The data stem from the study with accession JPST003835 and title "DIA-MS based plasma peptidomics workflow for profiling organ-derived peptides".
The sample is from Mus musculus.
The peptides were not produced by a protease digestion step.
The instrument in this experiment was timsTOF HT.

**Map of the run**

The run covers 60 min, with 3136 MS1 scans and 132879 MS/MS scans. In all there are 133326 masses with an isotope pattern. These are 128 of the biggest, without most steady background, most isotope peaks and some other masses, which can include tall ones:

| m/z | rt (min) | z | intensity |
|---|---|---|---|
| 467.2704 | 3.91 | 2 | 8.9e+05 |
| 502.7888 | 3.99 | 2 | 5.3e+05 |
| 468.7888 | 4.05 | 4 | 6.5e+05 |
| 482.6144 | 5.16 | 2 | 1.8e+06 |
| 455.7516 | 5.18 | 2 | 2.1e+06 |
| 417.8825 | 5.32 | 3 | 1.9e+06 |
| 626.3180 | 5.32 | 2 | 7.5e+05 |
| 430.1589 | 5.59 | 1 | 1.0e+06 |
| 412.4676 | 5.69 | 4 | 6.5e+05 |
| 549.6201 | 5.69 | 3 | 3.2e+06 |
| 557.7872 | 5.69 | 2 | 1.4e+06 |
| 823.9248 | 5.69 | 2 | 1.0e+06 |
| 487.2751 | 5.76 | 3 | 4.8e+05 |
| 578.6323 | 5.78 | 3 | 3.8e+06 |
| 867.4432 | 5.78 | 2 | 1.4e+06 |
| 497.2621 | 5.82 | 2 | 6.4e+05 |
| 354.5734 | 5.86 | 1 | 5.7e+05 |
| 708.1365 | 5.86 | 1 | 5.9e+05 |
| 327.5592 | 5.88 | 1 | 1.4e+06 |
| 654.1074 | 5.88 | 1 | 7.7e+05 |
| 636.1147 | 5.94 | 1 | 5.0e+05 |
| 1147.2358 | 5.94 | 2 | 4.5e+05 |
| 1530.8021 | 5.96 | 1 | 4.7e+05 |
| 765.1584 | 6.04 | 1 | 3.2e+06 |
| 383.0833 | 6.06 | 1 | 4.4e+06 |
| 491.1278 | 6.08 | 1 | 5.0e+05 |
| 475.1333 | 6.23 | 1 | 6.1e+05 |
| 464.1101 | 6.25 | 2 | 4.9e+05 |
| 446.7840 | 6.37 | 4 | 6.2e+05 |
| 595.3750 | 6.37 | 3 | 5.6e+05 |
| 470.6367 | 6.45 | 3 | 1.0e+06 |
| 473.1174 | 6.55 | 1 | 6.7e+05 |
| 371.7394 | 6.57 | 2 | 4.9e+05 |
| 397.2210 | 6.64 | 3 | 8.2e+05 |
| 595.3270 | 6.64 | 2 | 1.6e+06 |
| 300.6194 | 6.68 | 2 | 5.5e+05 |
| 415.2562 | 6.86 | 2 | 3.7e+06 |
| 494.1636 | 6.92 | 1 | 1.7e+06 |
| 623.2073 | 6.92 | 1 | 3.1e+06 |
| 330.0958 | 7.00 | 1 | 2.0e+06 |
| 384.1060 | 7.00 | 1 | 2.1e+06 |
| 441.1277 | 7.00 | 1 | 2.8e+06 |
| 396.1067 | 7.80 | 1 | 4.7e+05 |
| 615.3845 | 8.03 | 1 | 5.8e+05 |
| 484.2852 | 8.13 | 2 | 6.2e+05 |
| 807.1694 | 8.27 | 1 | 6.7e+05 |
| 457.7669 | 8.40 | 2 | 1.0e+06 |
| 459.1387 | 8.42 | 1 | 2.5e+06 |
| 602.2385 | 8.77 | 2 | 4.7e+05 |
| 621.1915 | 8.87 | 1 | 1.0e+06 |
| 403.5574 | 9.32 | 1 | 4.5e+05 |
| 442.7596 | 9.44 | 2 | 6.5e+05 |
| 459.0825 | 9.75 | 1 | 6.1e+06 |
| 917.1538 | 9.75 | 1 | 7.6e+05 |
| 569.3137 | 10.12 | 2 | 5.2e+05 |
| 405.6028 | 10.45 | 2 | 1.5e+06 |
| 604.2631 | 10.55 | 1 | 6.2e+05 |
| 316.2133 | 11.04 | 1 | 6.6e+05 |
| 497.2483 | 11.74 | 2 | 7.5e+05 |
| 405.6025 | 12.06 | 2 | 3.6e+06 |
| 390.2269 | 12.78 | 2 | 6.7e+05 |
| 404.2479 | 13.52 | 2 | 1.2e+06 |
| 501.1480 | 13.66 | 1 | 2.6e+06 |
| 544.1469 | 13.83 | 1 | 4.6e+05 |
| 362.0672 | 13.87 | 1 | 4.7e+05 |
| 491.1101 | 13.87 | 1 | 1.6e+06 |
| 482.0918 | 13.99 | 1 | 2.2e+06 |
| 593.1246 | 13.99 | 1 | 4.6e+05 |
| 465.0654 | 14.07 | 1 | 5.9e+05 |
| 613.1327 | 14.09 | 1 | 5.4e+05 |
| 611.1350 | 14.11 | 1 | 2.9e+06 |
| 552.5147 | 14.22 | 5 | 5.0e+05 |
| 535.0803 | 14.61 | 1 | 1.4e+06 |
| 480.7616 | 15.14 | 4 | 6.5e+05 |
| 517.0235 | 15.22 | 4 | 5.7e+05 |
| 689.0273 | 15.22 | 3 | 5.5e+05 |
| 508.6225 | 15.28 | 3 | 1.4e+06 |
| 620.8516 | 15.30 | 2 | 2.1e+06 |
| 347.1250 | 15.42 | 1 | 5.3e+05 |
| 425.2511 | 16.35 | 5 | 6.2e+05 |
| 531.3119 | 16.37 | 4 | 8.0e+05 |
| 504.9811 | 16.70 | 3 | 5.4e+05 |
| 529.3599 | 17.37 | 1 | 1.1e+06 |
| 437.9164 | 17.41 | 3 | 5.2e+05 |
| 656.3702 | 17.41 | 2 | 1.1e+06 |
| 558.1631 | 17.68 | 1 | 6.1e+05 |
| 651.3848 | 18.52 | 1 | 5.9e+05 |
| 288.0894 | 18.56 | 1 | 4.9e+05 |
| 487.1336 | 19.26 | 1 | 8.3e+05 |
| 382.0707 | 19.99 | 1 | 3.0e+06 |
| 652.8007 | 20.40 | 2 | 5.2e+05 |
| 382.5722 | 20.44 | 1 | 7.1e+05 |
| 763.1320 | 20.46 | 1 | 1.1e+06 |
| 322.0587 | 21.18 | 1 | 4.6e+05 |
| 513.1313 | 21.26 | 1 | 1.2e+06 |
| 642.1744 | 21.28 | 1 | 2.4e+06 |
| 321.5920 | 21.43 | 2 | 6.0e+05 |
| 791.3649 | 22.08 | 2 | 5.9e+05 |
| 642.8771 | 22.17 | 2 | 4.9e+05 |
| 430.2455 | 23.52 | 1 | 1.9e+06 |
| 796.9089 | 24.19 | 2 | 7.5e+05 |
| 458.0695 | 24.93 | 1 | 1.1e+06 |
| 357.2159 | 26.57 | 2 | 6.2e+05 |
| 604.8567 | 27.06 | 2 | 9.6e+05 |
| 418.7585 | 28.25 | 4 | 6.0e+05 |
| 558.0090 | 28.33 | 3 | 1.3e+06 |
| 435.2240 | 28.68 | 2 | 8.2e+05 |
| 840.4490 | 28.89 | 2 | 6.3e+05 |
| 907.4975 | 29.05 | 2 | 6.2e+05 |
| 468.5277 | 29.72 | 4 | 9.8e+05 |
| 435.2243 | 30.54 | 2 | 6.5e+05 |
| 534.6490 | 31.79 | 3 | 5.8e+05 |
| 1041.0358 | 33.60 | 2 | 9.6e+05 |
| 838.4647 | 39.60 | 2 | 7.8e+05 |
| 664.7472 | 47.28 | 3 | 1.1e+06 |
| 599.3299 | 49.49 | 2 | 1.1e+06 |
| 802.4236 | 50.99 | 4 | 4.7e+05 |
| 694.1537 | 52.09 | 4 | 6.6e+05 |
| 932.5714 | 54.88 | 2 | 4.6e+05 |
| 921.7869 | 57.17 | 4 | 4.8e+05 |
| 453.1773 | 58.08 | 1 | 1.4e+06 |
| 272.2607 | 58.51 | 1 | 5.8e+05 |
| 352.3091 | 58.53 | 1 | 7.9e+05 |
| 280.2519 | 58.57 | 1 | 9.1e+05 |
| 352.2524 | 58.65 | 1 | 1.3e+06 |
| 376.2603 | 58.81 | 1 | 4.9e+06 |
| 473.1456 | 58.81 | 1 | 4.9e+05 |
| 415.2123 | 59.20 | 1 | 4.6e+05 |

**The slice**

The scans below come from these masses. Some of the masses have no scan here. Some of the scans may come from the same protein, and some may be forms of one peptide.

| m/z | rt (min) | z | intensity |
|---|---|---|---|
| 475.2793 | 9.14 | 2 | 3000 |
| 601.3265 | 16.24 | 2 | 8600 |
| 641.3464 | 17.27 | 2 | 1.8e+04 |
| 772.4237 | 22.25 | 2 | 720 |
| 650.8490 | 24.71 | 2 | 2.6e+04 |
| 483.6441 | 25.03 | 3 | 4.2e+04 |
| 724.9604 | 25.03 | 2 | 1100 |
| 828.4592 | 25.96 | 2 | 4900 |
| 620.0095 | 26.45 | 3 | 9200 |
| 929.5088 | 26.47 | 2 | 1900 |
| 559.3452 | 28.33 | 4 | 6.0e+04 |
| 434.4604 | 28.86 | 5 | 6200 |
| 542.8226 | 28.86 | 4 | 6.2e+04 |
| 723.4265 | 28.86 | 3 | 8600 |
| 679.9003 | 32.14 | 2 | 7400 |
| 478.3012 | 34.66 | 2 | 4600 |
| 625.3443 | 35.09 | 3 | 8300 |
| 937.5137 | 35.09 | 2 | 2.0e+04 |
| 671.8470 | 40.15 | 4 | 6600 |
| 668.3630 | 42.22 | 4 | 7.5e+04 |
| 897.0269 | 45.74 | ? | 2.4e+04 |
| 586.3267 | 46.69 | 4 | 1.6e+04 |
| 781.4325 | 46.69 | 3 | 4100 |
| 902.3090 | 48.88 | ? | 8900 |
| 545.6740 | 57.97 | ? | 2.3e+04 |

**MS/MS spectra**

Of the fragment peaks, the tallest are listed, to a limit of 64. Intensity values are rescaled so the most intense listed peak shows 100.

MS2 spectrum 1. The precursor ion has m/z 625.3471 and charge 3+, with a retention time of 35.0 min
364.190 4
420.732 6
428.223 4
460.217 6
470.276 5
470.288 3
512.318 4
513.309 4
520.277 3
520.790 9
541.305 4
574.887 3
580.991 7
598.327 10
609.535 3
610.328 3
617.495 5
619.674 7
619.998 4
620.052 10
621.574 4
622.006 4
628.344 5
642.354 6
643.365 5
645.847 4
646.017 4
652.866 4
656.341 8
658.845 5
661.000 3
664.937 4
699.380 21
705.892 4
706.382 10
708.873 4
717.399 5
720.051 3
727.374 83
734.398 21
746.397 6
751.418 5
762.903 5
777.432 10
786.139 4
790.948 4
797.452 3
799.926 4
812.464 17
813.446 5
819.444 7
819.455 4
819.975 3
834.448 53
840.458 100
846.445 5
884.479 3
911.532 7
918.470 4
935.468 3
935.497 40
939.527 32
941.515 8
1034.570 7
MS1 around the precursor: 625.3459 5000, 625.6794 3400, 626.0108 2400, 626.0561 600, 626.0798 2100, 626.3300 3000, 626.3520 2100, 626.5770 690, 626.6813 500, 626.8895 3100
Peak identities: y7 (706.38); y8 +A (777.43); y9 +G (834.45); y10 +T (935.50); y11 +V (1034.57); b4 (460.22); b6 +PV (656.34); b7 +A (727.37); b7²⁺ (364.19); b8 +L (840.46); b8²⁺ (420.73); b9 +V (939.53); b9²⁺ (470.28); b10²⁺ +T (520.79); b14²⁺ (705.89); b15²⁺ +G (734.40); b16²⁺ +I (790.95); b17²⁺ +G (819.46); y10-NH3 (918.47); b18-NH3²⁺ (884.48); a6 (628.34); a7 (699.38); a8 (812.46); a9 (911.53); prec-NH3³⁺ (619.67); SSRP internal (428.22)
Assignment: [Acetyl]-SSSRPVALVTGANKGIGFA (confidence 0.99)
Source protein: Carbonyl reductase [NADPH] 1 (Cbr1, P48758)

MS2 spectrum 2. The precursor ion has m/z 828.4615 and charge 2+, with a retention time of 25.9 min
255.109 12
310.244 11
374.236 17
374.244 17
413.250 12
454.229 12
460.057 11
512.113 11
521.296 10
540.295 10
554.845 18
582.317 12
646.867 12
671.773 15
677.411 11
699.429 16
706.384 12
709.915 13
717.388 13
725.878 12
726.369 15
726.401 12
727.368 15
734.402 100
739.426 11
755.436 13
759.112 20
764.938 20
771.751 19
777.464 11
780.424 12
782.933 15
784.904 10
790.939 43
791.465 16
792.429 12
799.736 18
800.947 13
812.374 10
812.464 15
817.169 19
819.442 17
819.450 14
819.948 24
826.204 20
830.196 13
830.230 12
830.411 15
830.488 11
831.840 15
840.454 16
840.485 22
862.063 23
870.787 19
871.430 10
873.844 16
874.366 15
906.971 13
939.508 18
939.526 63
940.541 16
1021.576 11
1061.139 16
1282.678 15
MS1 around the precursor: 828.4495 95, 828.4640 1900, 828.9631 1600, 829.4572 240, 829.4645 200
Compared with scan 1, this peptide measures about 218.11 Da lighter. Shared peaks include scan 1's b7, b8, b9, b15²⁺ and b16²⁺. Shifted by that mass: that scan's y10 to 717.39 (y8 here).
Peak identities: y4 (374.24); y8 (717.39); b7 (727.37); b8 +L (840.45); b9 +V (939.53); b13 (1282.68); b15²⁺ +KG (734.40); b16²⁺ +I (790.94); y16-NH3²⁺ (755.44); b11-H2O²⁺ (540.30); b15-NH3²⁺ (725.88); a8 (812.46); prec-H2O²⁺ (819.45); prec-NH3²⁺ (819.95); NKGI internal (413.25)
Assignment: [Acetyl]-SSSRPVALVTGANKGIG (confidence 0.90)
Source protein: Carbonyl reductase [NADPH] 1 (Cbr1, P48758)

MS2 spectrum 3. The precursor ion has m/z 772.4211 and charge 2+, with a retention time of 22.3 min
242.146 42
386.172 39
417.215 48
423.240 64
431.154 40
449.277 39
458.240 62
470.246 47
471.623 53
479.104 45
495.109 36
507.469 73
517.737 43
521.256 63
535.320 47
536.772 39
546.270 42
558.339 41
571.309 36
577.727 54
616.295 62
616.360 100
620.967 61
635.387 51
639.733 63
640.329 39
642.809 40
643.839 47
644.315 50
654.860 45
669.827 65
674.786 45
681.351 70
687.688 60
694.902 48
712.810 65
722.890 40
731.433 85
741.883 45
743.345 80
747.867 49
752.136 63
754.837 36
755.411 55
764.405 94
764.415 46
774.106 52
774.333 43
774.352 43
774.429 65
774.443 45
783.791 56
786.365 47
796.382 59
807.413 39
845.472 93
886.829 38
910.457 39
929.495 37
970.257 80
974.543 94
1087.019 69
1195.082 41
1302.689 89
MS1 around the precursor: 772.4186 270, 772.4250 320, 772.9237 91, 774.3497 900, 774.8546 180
Peak identities: y7 (731.43); y8 +N (845.47); y8²⁺ (423.24); y12 (1302.69); b2 +LQ (242.15); b5 +TEV (571.31); b8 +QNP (910.46); y6-H2O (616.36); b6-H2O (681.35); b7-NH3 (796.38)
Assignment: LQTEVQNPSVTSKI (confidence 0.90)
Source protein: Bifunctional epoxide hydrolase 2 (Ephx2, P34914)

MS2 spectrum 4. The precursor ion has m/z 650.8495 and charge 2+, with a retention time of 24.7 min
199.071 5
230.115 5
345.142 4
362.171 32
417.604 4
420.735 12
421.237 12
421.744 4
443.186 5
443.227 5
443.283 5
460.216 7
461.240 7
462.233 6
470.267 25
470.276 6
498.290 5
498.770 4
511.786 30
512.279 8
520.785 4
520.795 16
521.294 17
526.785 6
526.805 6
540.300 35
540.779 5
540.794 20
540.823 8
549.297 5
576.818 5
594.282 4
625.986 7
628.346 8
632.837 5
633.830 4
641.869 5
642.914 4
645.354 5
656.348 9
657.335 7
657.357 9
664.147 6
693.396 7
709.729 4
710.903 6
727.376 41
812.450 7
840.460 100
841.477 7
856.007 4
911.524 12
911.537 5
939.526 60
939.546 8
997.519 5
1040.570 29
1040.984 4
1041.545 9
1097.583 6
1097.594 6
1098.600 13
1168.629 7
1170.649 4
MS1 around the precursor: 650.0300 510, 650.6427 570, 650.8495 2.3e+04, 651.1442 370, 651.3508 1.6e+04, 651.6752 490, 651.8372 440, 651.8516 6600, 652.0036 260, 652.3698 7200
Relative to scan 2, the neutral mass is about 355.22 Da lighter. Shared peaks include scan 2's b7, b8 and b9. Moved by the same mass: scan 2's y8 to 362.17 (y4 here).
Peak identities: y4 (362.17); y5 +V (461.24); y7 +AL (645.35); y9 +PV (841.48); b4 (460.22); b6 +PV (656.35); b7 +A (727.38); b8 +L (840.46); b8²⁺ (420.74); b9 +V (939.53); b9²⁺ (470.27); b10 +T (1040.57); b10²⁺ (520.80); b11 +G (1097.59); b11²⁺ (549.30); b12 +A (1168.63); y4-NH3 (345.14); y5-H2O (443.23); b2-H2O (199.07); b4-NH3 (443.19); b10-H2O²⁺ (511.79); b10-NH3²⁺ (512.28); b11-H2O²⁺ (540.30); b11-NH3²⁺ (540.79); a6 (628.35); a9 (911.54); TGA internal (230.12); b8²⁺ iso1 (421.24); b10²⁺ iso1 (521.29)
Assignment: [Acetyl]-SSSRPVALVTGAN (confidence 0.99)
Source protein: Carbonyl reductase [NADPH] 1 (Cbr1, P48758)

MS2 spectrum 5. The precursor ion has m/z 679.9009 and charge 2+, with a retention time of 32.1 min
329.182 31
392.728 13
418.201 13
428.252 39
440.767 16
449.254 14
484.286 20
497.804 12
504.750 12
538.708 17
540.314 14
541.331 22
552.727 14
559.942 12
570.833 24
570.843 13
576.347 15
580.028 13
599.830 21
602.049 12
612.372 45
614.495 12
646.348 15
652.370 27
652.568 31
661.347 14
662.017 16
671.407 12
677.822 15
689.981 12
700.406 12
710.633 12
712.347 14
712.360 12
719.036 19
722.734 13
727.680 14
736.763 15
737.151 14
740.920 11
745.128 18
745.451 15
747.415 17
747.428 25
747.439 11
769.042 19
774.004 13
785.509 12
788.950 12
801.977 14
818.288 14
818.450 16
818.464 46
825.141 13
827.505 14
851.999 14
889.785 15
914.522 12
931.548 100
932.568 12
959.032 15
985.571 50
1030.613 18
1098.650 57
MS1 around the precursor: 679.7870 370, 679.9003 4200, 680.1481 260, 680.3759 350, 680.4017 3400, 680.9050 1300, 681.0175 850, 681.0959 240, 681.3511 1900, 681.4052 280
Peak identities: y7 (747.43); y8 +A (818.46); y9 +L (931.55); y10 +V (1030.61); b3 +SIQ (329.18); b4 +V (428.25); b5 +L (541.33); b6 +A (612.37); b8 +SK (827.51); b9 +S (914.52); b10 +A (985.57); b11 +I (1098.65); y11-H2O²⁺ (570.83); b9-NH3²⁺ (449.25); b10-H2O²⁺ (484.29)
Assignment: SIQVLASKSAILE (confidence 0.99)
Source protein: Ribosome-binding protein 1 (Rrbp1, Q99PL5)

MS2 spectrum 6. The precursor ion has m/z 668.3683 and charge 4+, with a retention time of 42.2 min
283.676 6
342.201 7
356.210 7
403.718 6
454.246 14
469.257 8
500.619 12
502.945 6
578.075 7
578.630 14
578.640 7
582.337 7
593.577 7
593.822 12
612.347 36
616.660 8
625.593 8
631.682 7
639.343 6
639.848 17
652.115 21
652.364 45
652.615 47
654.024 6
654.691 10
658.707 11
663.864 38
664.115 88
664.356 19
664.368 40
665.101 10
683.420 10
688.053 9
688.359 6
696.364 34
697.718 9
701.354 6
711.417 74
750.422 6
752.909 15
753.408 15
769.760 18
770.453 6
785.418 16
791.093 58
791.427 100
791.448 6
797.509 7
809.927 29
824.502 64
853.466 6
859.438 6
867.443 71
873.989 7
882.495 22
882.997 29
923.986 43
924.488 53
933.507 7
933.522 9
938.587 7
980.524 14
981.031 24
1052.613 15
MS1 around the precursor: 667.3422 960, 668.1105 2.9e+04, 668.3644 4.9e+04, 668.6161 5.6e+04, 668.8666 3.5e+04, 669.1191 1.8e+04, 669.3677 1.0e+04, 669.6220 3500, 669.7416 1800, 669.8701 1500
Peak identities: y3 +FFR (469.26); y4 +L (582.34); y6²⁺ +HS (403.72); y7²⁺ +T (454.25); y10²⁺ +VRD (639.34); y11²⁺ +N (696.36); y12²⁺ +L (752.91); y13²⁺ +N (809.93); y14²⁺ +D (867.44); y14³⁺ (578.63); y15²⁺ +L (923.99); y16²⁺ +L (980.52); y16³⁺ (654.02); b6 (612.35); b7 +V (711.42); b7²⁺ (356.21); b8 +L (824.50); b10 +LD (1052.61); b16²⁺ (882.50); b16-NH3²⁺ (873.99); a7 (683.42); prec-H2O⁴⁺ (663.86); prec-NH3⁴⁺ (664.12); LLD internal (342.20); prec-NH3⁴⁺ iso1 (664.37); y12²⁺ iso1 (753.41); b16²⁺ iso1 (883.00); y15²⁺ iso1 (924.49); y16²⁺ iso1 (981.03)
Assignment: SGPRTLVLLDNLNVRDTHSLFFR (confidence 0.99)
Source protein: Dolichyl-diphosphooligosaccharide--protein glycosyltransferase 48 kDa subunit (Ddost, O54734)

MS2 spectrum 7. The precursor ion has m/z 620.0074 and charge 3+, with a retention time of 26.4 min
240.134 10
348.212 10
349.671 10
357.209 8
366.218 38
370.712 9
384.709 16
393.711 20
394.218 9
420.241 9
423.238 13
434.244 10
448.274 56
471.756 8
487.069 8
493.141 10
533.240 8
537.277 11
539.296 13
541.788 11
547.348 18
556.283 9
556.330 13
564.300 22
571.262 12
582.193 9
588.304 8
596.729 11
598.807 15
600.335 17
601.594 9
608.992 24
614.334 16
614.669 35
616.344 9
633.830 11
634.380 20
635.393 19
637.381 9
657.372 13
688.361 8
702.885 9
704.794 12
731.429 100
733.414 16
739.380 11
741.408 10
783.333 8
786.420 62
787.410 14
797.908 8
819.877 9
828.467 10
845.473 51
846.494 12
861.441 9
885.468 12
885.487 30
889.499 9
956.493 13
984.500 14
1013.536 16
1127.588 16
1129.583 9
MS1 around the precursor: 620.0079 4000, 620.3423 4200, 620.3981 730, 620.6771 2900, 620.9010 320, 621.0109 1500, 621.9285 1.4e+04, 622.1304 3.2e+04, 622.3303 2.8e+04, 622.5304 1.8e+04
Relative to scan 3, the neutral mass is about 314.17 Da heavier. Shared peaks include scan 3's y7, y8 and y8²⁺. Shifted by that mass: that scan's b2 to 556.33 (b4 here), b5 to 885.49 (b7 here).
Peak identities: y4 (448.27); y5 +V (547.35); y6 +S (634.38); y7 +P (731.43); y7²⁺ (366.22); y8 +N (845.47); y8²⁺ (423.24); b4 (556.33); b5 +T (657.37); b6 +E (786.42); b6²⁺ (393.71); b7 +V (885.49); b8 +Q (1013.54); b9 +N (1127.59); b9²⁺ (564.30); y7-H2O²⁺ (357.21); y9-NH3 (956.49); b4-NH3 (539.30); b6-H2O²⁺ (384.71); b7-H2O²⁺ (434.24); prec-NH3³⁺ (614.33); PSVTSK internal (600.34)
Assignment: KWLQTEVQNPSVTSKI (confidence 0.99)
Source protein: Bifunctional epoxide hydrolase 2 (Ephx2, P34914)

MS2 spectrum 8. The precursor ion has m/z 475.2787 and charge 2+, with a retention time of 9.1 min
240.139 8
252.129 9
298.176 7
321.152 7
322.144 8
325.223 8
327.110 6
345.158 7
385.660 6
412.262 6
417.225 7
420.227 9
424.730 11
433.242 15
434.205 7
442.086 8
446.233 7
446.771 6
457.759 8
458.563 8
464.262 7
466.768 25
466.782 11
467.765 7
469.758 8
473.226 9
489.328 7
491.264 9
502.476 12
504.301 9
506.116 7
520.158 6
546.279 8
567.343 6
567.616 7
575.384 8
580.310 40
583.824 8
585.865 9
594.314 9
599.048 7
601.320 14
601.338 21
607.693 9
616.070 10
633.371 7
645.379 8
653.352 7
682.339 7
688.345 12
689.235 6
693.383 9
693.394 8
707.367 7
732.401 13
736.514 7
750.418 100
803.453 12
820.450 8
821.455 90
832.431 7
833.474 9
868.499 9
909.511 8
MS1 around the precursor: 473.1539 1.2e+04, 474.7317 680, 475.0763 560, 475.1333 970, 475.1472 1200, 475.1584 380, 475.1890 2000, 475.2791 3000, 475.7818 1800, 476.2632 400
Peak identities: y4 (433.24); y5 +F (580.31); y6 +I (693.39); y7 +G (750.42); y8 +A (821.46); b6 (645.38); b7 +S (732.40); prec-NH3²⁺ (466.77); FQSA internal (434.21)
Assignment: KAGIFQSAK (confidence 0.99)
Source protein: Cytochrome c oxidase subunit 6C (Cox6c, Q9CPQ1)

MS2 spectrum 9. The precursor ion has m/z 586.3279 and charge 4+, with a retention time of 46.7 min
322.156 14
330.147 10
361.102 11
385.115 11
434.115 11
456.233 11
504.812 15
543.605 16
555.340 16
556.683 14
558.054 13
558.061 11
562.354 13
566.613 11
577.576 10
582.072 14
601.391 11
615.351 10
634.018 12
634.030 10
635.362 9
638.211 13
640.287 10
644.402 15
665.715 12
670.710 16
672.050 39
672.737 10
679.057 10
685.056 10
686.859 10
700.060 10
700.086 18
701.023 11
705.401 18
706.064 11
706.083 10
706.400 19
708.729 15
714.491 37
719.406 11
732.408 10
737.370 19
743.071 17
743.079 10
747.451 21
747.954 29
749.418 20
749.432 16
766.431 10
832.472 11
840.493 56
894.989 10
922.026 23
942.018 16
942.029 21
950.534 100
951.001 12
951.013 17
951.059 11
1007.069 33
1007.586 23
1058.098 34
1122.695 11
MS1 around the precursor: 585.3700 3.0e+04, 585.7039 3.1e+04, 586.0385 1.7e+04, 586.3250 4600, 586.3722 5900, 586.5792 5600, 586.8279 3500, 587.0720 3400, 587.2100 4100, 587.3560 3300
Peak identities: y6 (714.49); y10 (1122.70); y13²⁺ +NTR (747.45); y14²⁺ +W (840.49); y15²⁺ +Y (922.03); y16²⁺ +G (950.53); y16³⁺ (634.02); y17²⁺ +L (1007.07); y18³⁺ +T (705.40); b3 +PMT (330.15); b14³⁺ (543.61); y16-NH3²⁺ (942.02); b12-H2O²⁺ (686.86); b13-H2O²⁺ (737.37); prec-NH3⁴⁺ (582.07); y13²⁺ iso1 (747.95)
Assignment: PMTLGYWNTRGLTHSIRLLL (confidence 0.90)
Source protein: Glutathione S-transferase Mu 3 (Gstm3, P19639)

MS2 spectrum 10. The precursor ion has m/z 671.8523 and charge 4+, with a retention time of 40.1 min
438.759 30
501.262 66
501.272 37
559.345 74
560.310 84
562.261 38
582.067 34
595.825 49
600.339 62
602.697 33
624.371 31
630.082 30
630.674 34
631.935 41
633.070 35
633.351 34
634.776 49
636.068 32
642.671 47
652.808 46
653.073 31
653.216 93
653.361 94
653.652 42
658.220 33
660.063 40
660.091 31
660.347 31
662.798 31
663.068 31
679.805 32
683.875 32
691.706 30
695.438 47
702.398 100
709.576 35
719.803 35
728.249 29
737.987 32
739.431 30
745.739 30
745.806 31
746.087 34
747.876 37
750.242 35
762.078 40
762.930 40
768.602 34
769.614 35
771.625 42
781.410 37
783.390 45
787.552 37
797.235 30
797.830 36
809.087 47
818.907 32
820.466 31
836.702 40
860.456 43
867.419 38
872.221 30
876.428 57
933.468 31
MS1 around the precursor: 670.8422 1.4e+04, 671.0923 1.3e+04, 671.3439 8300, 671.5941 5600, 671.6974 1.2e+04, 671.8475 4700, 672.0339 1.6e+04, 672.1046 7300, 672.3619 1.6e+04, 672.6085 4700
Peak identities: y12²⁺ (747.88); y13²⁺ +A (783.39); y14²⁺ +A (818.91); y15²⁺ +D (876.43); b7 (820.47); b10²⁺ +LDA (560.31); b11²⁺ +A (595.83); b12²⁺ +E (660.35); b14²⁺ +EI (781.41); b22³⁺ (860.46); y15-H2O²⁺ (867.42)
Assignment: FIKKDSTLDAAEEIFRAWNSQKS (confidence 0.90)
Source protein: Kynurenine--oxoglutarate transaminase 3 (Kyat3, Q71RI9)

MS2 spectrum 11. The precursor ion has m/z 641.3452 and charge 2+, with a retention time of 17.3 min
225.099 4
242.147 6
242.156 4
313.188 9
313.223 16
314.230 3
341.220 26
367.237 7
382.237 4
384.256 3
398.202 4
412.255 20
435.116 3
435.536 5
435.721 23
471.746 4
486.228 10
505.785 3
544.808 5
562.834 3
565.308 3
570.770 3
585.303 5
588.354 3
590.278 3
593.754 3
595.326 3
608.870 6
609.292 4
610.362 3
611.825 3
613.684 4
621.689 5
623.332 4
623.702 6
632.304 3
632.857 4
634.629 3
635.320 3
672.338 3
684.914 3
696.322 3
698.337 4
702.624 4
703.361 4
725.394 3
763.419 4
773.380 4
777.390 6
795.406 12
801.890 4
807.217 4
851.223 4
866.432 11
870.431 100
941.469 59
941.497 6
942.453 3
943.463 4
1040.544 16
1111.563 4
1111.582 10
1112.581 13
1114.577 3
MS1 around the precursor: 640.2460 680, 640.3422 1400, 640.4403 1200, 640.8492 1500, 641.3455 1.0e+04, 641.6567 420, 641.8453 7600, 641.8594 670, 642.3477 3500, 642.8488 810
Peak identities: y5 (486.23); y6 +V (585.30); y7 +S (672.34); y8 +T (773.38); y9 +P (870.43); y9²⁺ (435.72); y10 +A (941.47); y11 +V (1040.54); y12 +A (1111.58); b3 +AVA (242.15); b4 +V (341.22); b5 +A (412.26); b7 +PT (610.36); a4 (313.22); HS internal (225.10); y12 iso1 (1112.58)
Assignment: AVAVAPTSVHSSVG (confidence 0.99)
Source protein: Ribosome-binding protein 1 (Rrbp1, Q99PL5)

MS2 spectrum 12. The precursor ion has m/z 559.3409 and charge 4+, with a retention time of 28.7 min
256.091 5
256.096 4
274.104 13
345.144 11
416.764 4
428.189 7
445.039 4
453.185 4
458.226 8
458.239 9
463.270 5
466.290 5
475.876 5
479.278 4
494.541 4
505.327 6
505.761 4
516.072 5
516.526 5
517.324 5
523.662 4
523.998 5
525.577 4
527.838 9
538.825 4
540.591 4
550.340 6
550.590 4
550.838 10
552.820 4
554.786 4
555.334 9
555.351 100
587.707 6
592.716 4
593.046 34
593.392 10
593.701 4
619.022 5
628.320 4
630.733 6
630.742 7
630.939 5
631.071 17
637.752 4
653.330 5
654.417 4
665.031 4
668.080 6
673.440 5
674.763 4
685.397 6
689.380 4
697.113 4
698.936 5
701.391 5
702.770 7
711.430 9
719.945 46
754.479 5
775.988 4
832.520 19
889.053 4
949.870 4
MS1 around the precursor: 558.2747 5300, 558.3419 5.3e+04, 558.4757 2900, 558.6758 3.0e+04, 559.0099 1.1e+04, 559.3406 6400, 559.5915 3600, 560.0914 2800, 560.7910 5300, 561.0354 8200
Peak identities: y12²⁺ (719.95); y14²⁺ +PK (832.52); y14³⁺ (555.35); y15²⁺ +L (889.05); y15³⁺ (593.05); y16³⁺ +L (630.73); y17³⁺ +A (654.42); b3 +[Acetyl]-SSG (274.10); b4 +A (345.14); b5 +L (458.23); y12-NH3²⁺ (711.43); b3-H2O (256.09)
Assignment: [Acetyl]-SSGALLPKPQMRGLLAKRLR (confidence 0.90)
Source protein: Cytochrome c oxidase subunit 6C (Cox6c, Q9CPQ1)

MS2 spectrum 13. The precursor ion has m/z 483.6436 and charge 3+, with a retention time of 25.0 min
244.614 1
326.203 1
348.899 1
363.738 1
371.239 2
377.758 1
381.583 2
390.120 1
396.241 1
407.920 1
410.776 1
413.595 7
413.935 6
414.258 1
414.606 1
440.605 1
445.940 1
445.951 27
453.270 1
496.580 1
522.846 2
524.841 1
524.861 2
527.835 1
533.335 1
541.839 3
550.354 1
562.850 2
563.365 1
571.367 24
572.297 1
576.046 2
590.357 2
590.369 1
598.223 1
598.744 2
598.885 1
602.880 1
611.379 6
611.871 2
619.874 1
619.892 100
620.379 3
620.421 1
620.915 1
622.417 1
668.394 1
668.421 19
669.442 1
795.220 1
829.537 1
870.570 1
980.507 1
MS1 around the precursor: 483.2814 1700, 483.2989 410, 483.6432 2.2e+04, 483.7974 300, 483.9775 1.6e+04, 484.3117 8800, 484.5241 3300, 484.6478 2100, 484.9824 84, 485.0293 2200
Peak identities: y3 +VPR (371.24); y8²⁺ (522.85); y9²⁺ +P (571.37); y10²⁺ +P (619.89); y10³⁺ (413.60); y11²⁺ +P (668.42); y11³⁺ (445.95); y9-NH3²⁺ (562.85); y10-NH3²⁺ (611.38); b7-H2O²⁺ (396.24)
Assignment: LPPPYKLRLVPR (confidence 0.90)
Source protein: Cytochrome P450 2C44 (Cyp2c23, E9Q5K4)

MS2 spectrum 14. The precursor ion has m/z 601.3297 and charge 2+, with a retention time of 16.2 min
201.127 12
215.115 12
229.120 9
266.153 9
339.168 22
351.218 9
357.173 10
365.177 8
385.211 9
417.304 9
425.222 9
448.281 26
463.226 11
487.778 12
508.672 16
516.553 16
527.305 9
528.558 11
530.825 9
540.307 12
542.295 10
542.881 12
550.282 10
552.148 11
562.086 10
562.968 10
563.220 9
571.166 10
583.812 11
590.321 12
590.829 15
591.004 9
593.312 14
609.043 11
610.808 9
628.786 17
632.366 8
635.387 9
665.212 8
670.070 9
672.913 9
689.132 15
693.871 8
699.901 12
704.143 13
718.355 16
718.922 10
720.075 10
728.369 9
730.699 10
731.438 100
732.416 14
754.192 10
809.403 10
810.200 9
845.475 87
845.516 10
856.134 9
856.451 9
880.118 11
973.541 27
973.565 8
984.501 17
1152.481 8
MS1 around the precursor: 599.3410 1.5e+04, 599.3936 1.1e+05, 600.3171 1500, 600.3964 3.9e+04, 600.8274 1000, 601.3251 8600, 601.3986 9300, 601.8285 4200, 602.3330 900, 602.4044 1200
Relative to scan 3, the neutral mass is about 342.18 Da lighter. Recurring here: scan 3's y7 and y8. Moved by the same mass: scan 3's b5 to 229.12 (b2 here).
Peak identities: y4 (448.28); y7 +PSV (731.44); y8 +N (845.48); y9 +Q (973.54); b2 +EV (229.12); b3-H2O (339.17); a2 (201.13); PSVT internal (385.21)
Assignment: EVQNPSVTSKI (confidence 0.90)
Source protein: Bifunctional epoxide hydrolase 2 (Ephx2, P34914)

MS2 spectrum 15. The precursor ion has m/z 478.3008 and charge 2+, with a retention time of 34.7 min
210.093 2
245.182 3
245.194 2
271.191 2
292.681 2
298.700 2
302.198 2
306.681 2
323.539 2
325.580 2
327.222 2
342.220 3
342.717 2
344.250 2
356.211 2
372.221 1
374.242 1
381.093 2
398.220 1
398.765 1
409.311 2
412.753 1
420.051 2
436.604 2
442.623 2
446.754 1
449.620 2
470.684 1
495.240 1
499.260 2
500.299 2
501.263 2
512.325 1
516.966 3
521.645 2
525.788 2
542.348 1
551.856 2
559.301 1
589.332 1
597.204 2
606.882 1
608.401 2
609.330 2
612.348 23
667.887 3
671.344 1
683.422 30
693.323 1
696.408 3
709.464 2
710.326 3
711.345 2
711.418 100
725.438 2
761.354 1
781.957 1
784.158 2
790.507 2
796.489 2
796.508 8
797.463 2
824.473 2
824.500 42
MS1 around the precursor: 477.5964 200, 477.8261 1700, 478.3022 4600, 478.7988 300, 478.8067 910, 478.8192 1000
Against scan 6, this peptide measures about 1714.86 Da lighter. Recurring here: that scan's b6, b7, b7²⁺ and b8.
Peak identities: y2 +LL (245.18); y3 +V (344.25); b4 (398.22); b5 +T (499.26); b6 +L (612.35); b6²⁺ (306.68); b7 +V (711.42); b7²⁺ (356.21); b8 +L (824.50); b8²⁺ (412.75); a7 (683.42); a8 (796.51)
Assignment: SGPRTLVLL (confidence 0.98)
Source protein: Dolichyl-diphosphooligosaccharide--protein glycosyltransferase 48 kDa subunit (Ddost, O54734)

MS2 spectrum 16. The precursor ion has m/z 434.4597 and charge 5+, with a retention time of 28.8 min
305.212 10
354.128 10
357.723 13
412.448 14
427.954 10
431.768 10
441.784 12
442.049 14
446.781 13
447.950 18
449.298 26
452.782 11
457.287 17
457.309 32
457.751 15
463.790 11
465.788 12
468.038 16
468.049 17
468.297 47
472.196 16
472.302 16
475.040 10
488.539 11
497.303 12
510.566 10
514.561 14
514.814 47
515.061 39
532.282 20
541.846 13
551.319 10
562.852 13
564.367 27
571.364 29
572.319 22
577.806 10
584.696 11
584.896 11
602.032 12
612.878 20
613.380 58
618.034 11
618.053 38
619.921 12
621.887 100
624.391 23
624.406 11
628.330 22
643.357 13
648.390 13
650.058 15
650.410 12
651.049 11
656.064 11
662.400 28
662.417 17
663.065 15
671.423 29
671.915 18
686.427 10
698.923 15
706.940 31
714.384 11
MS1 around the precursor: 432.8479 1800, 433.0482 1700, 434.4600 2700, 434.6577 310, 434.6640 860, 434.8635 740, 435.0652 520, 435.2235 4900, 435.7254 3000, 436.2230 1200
Peak identities: y7²⁺ (457.31); y7³⁺ (305.21); y8²⁺ +D (514.81); y9²⁺ +L (571.36); y10²⁺ +T (621.89); y11²⁺ +V (671.42); y11³⁺ (447.95); y12²⁺ +A (706.94); b12²⁺ (628.33); y9-NH3²⁺ (562.85); y10-H2O²⁺ (612.88); y10-NH3²⁺ (613.38); y11-H2O²⁺ (662.42); TRAK internal (457.29)
Assignment: [Acetyl]-AADTRAKAVTLDLRRRLLS (confidence 0.90)
Source protein: 5-phosphohydroxy-L-lysine phospho-lyase (Phykpl, Q8R1K4)

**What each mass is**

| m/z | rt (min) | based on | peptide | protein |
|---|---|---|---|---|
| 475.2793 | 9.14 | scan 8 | KAGIFQSAK | Cox6c |
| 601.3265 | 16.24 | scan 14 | EVQNPSVTSKI | Ephx2 |
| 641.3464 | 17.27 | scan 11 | AVAVAPTSVHSSVG | Rrbp1 |
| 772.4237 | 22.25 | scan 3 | LQTEVQNPSVTSKI | Ephx2 |
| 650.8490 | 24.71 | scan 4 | [Acetyl]-SSSRPVALVTGAN | Cbr1 |
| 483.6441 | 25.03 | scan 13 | LPPPYKLRLVPR | Cyp2c23 |
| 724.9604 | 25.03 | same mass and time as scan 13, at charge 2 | LPPPYKLRLVPR | Cyp2c23 |
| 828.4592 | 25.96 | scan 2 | [Acetyl]-SSSRPVALVTGANKGIG | Cbr1 |
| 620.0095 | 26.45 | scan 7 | KWLQTEVQNPSVTSKI | Ephx2 |
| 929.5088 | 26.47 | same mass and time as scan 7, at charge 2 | KWLQTEVQNPSVTSKI | Ephx2 |
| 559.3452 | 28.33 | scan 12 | [Acetyl]-SSGALLPKPQMRGLLAKRLR | Cox6c |
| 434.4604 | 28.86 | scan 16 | [Acetyl]-AADTRAKAVTLDLRRRLLS | Phykpl |
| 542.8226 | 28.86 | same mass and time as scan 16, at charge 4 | [Acetyl]-AADTRAKAVTLDLRRRLLS | Phykpl |
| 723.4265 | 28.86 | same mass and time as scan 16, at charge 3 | [Acetyl]-AADTRAKAVTLDLRRRLLS | Phykpl |
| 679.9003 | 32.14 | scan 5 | SIQVLASKSAILE | Rrbp1 |
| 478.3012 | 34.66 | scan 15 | SGPRTLVLL | Ddost |
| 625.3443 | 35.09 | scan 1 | [Acetyl]-SSSRPVALVTGANKGIGFA | Cbr1 |
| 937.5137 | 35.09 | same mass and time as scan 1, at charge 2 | [Acetyl]-SSSRPVALVTGANKGIGFA | Cbr1 |
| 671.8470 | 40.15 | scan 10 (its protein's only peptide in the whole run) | FIKKDSTLDAAEEIFRAWNSQKS | Kyat3 (rests on one peptide) |
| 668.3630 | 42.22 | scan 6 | SGPRTLVLLDNLNVRDTHSLFFR | Ddost |
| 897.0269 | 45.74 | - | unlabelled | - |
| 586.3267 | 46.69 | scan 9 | PMTLGYWNTRGLTHSIRLLL | Gstm3 |
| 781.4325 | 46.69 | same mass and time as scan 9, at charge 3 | PMTLGYWNTRGLTHSIRLLL | Gstm3 |
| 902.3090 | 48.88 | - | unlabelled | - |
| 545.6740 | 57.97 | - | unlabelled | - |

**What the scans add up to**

- Scans 1, 2 and 4: 3 peptides of Carbonyl reductase [NADPH] 1 (Cbr1, P48758). These scans cover residues 2-20 of its 277 residues.
- Scans 3, 7 and 14: 3 peptides of Bifunctional epoxide hydrolase 2 (Ephx2, P34914). These scans cover residues 539-554 of its 554 residues.
- Scans 5 and 11: 2 peptides of Ribosome-binding protein 1 (Rrbp1, Q99PL5). These scans cover residues 104-117 and 159-171 of its 1605 residues.
- Scans 6 and 15: 2 peptides of Dolichyl-diphosphooligosaccharide--protein glycosyltransferase 48 kDa subunit (Ddost, O54734). These scans cover residues 28-50 of its 441 residues.
- Scans 8 and 12: 2 peptides of Cytochrome c oxidase subunit 6C (Cox6c, Q9CPQ1). These scans cover residues 2-21 and 68-76 of its 76 residues.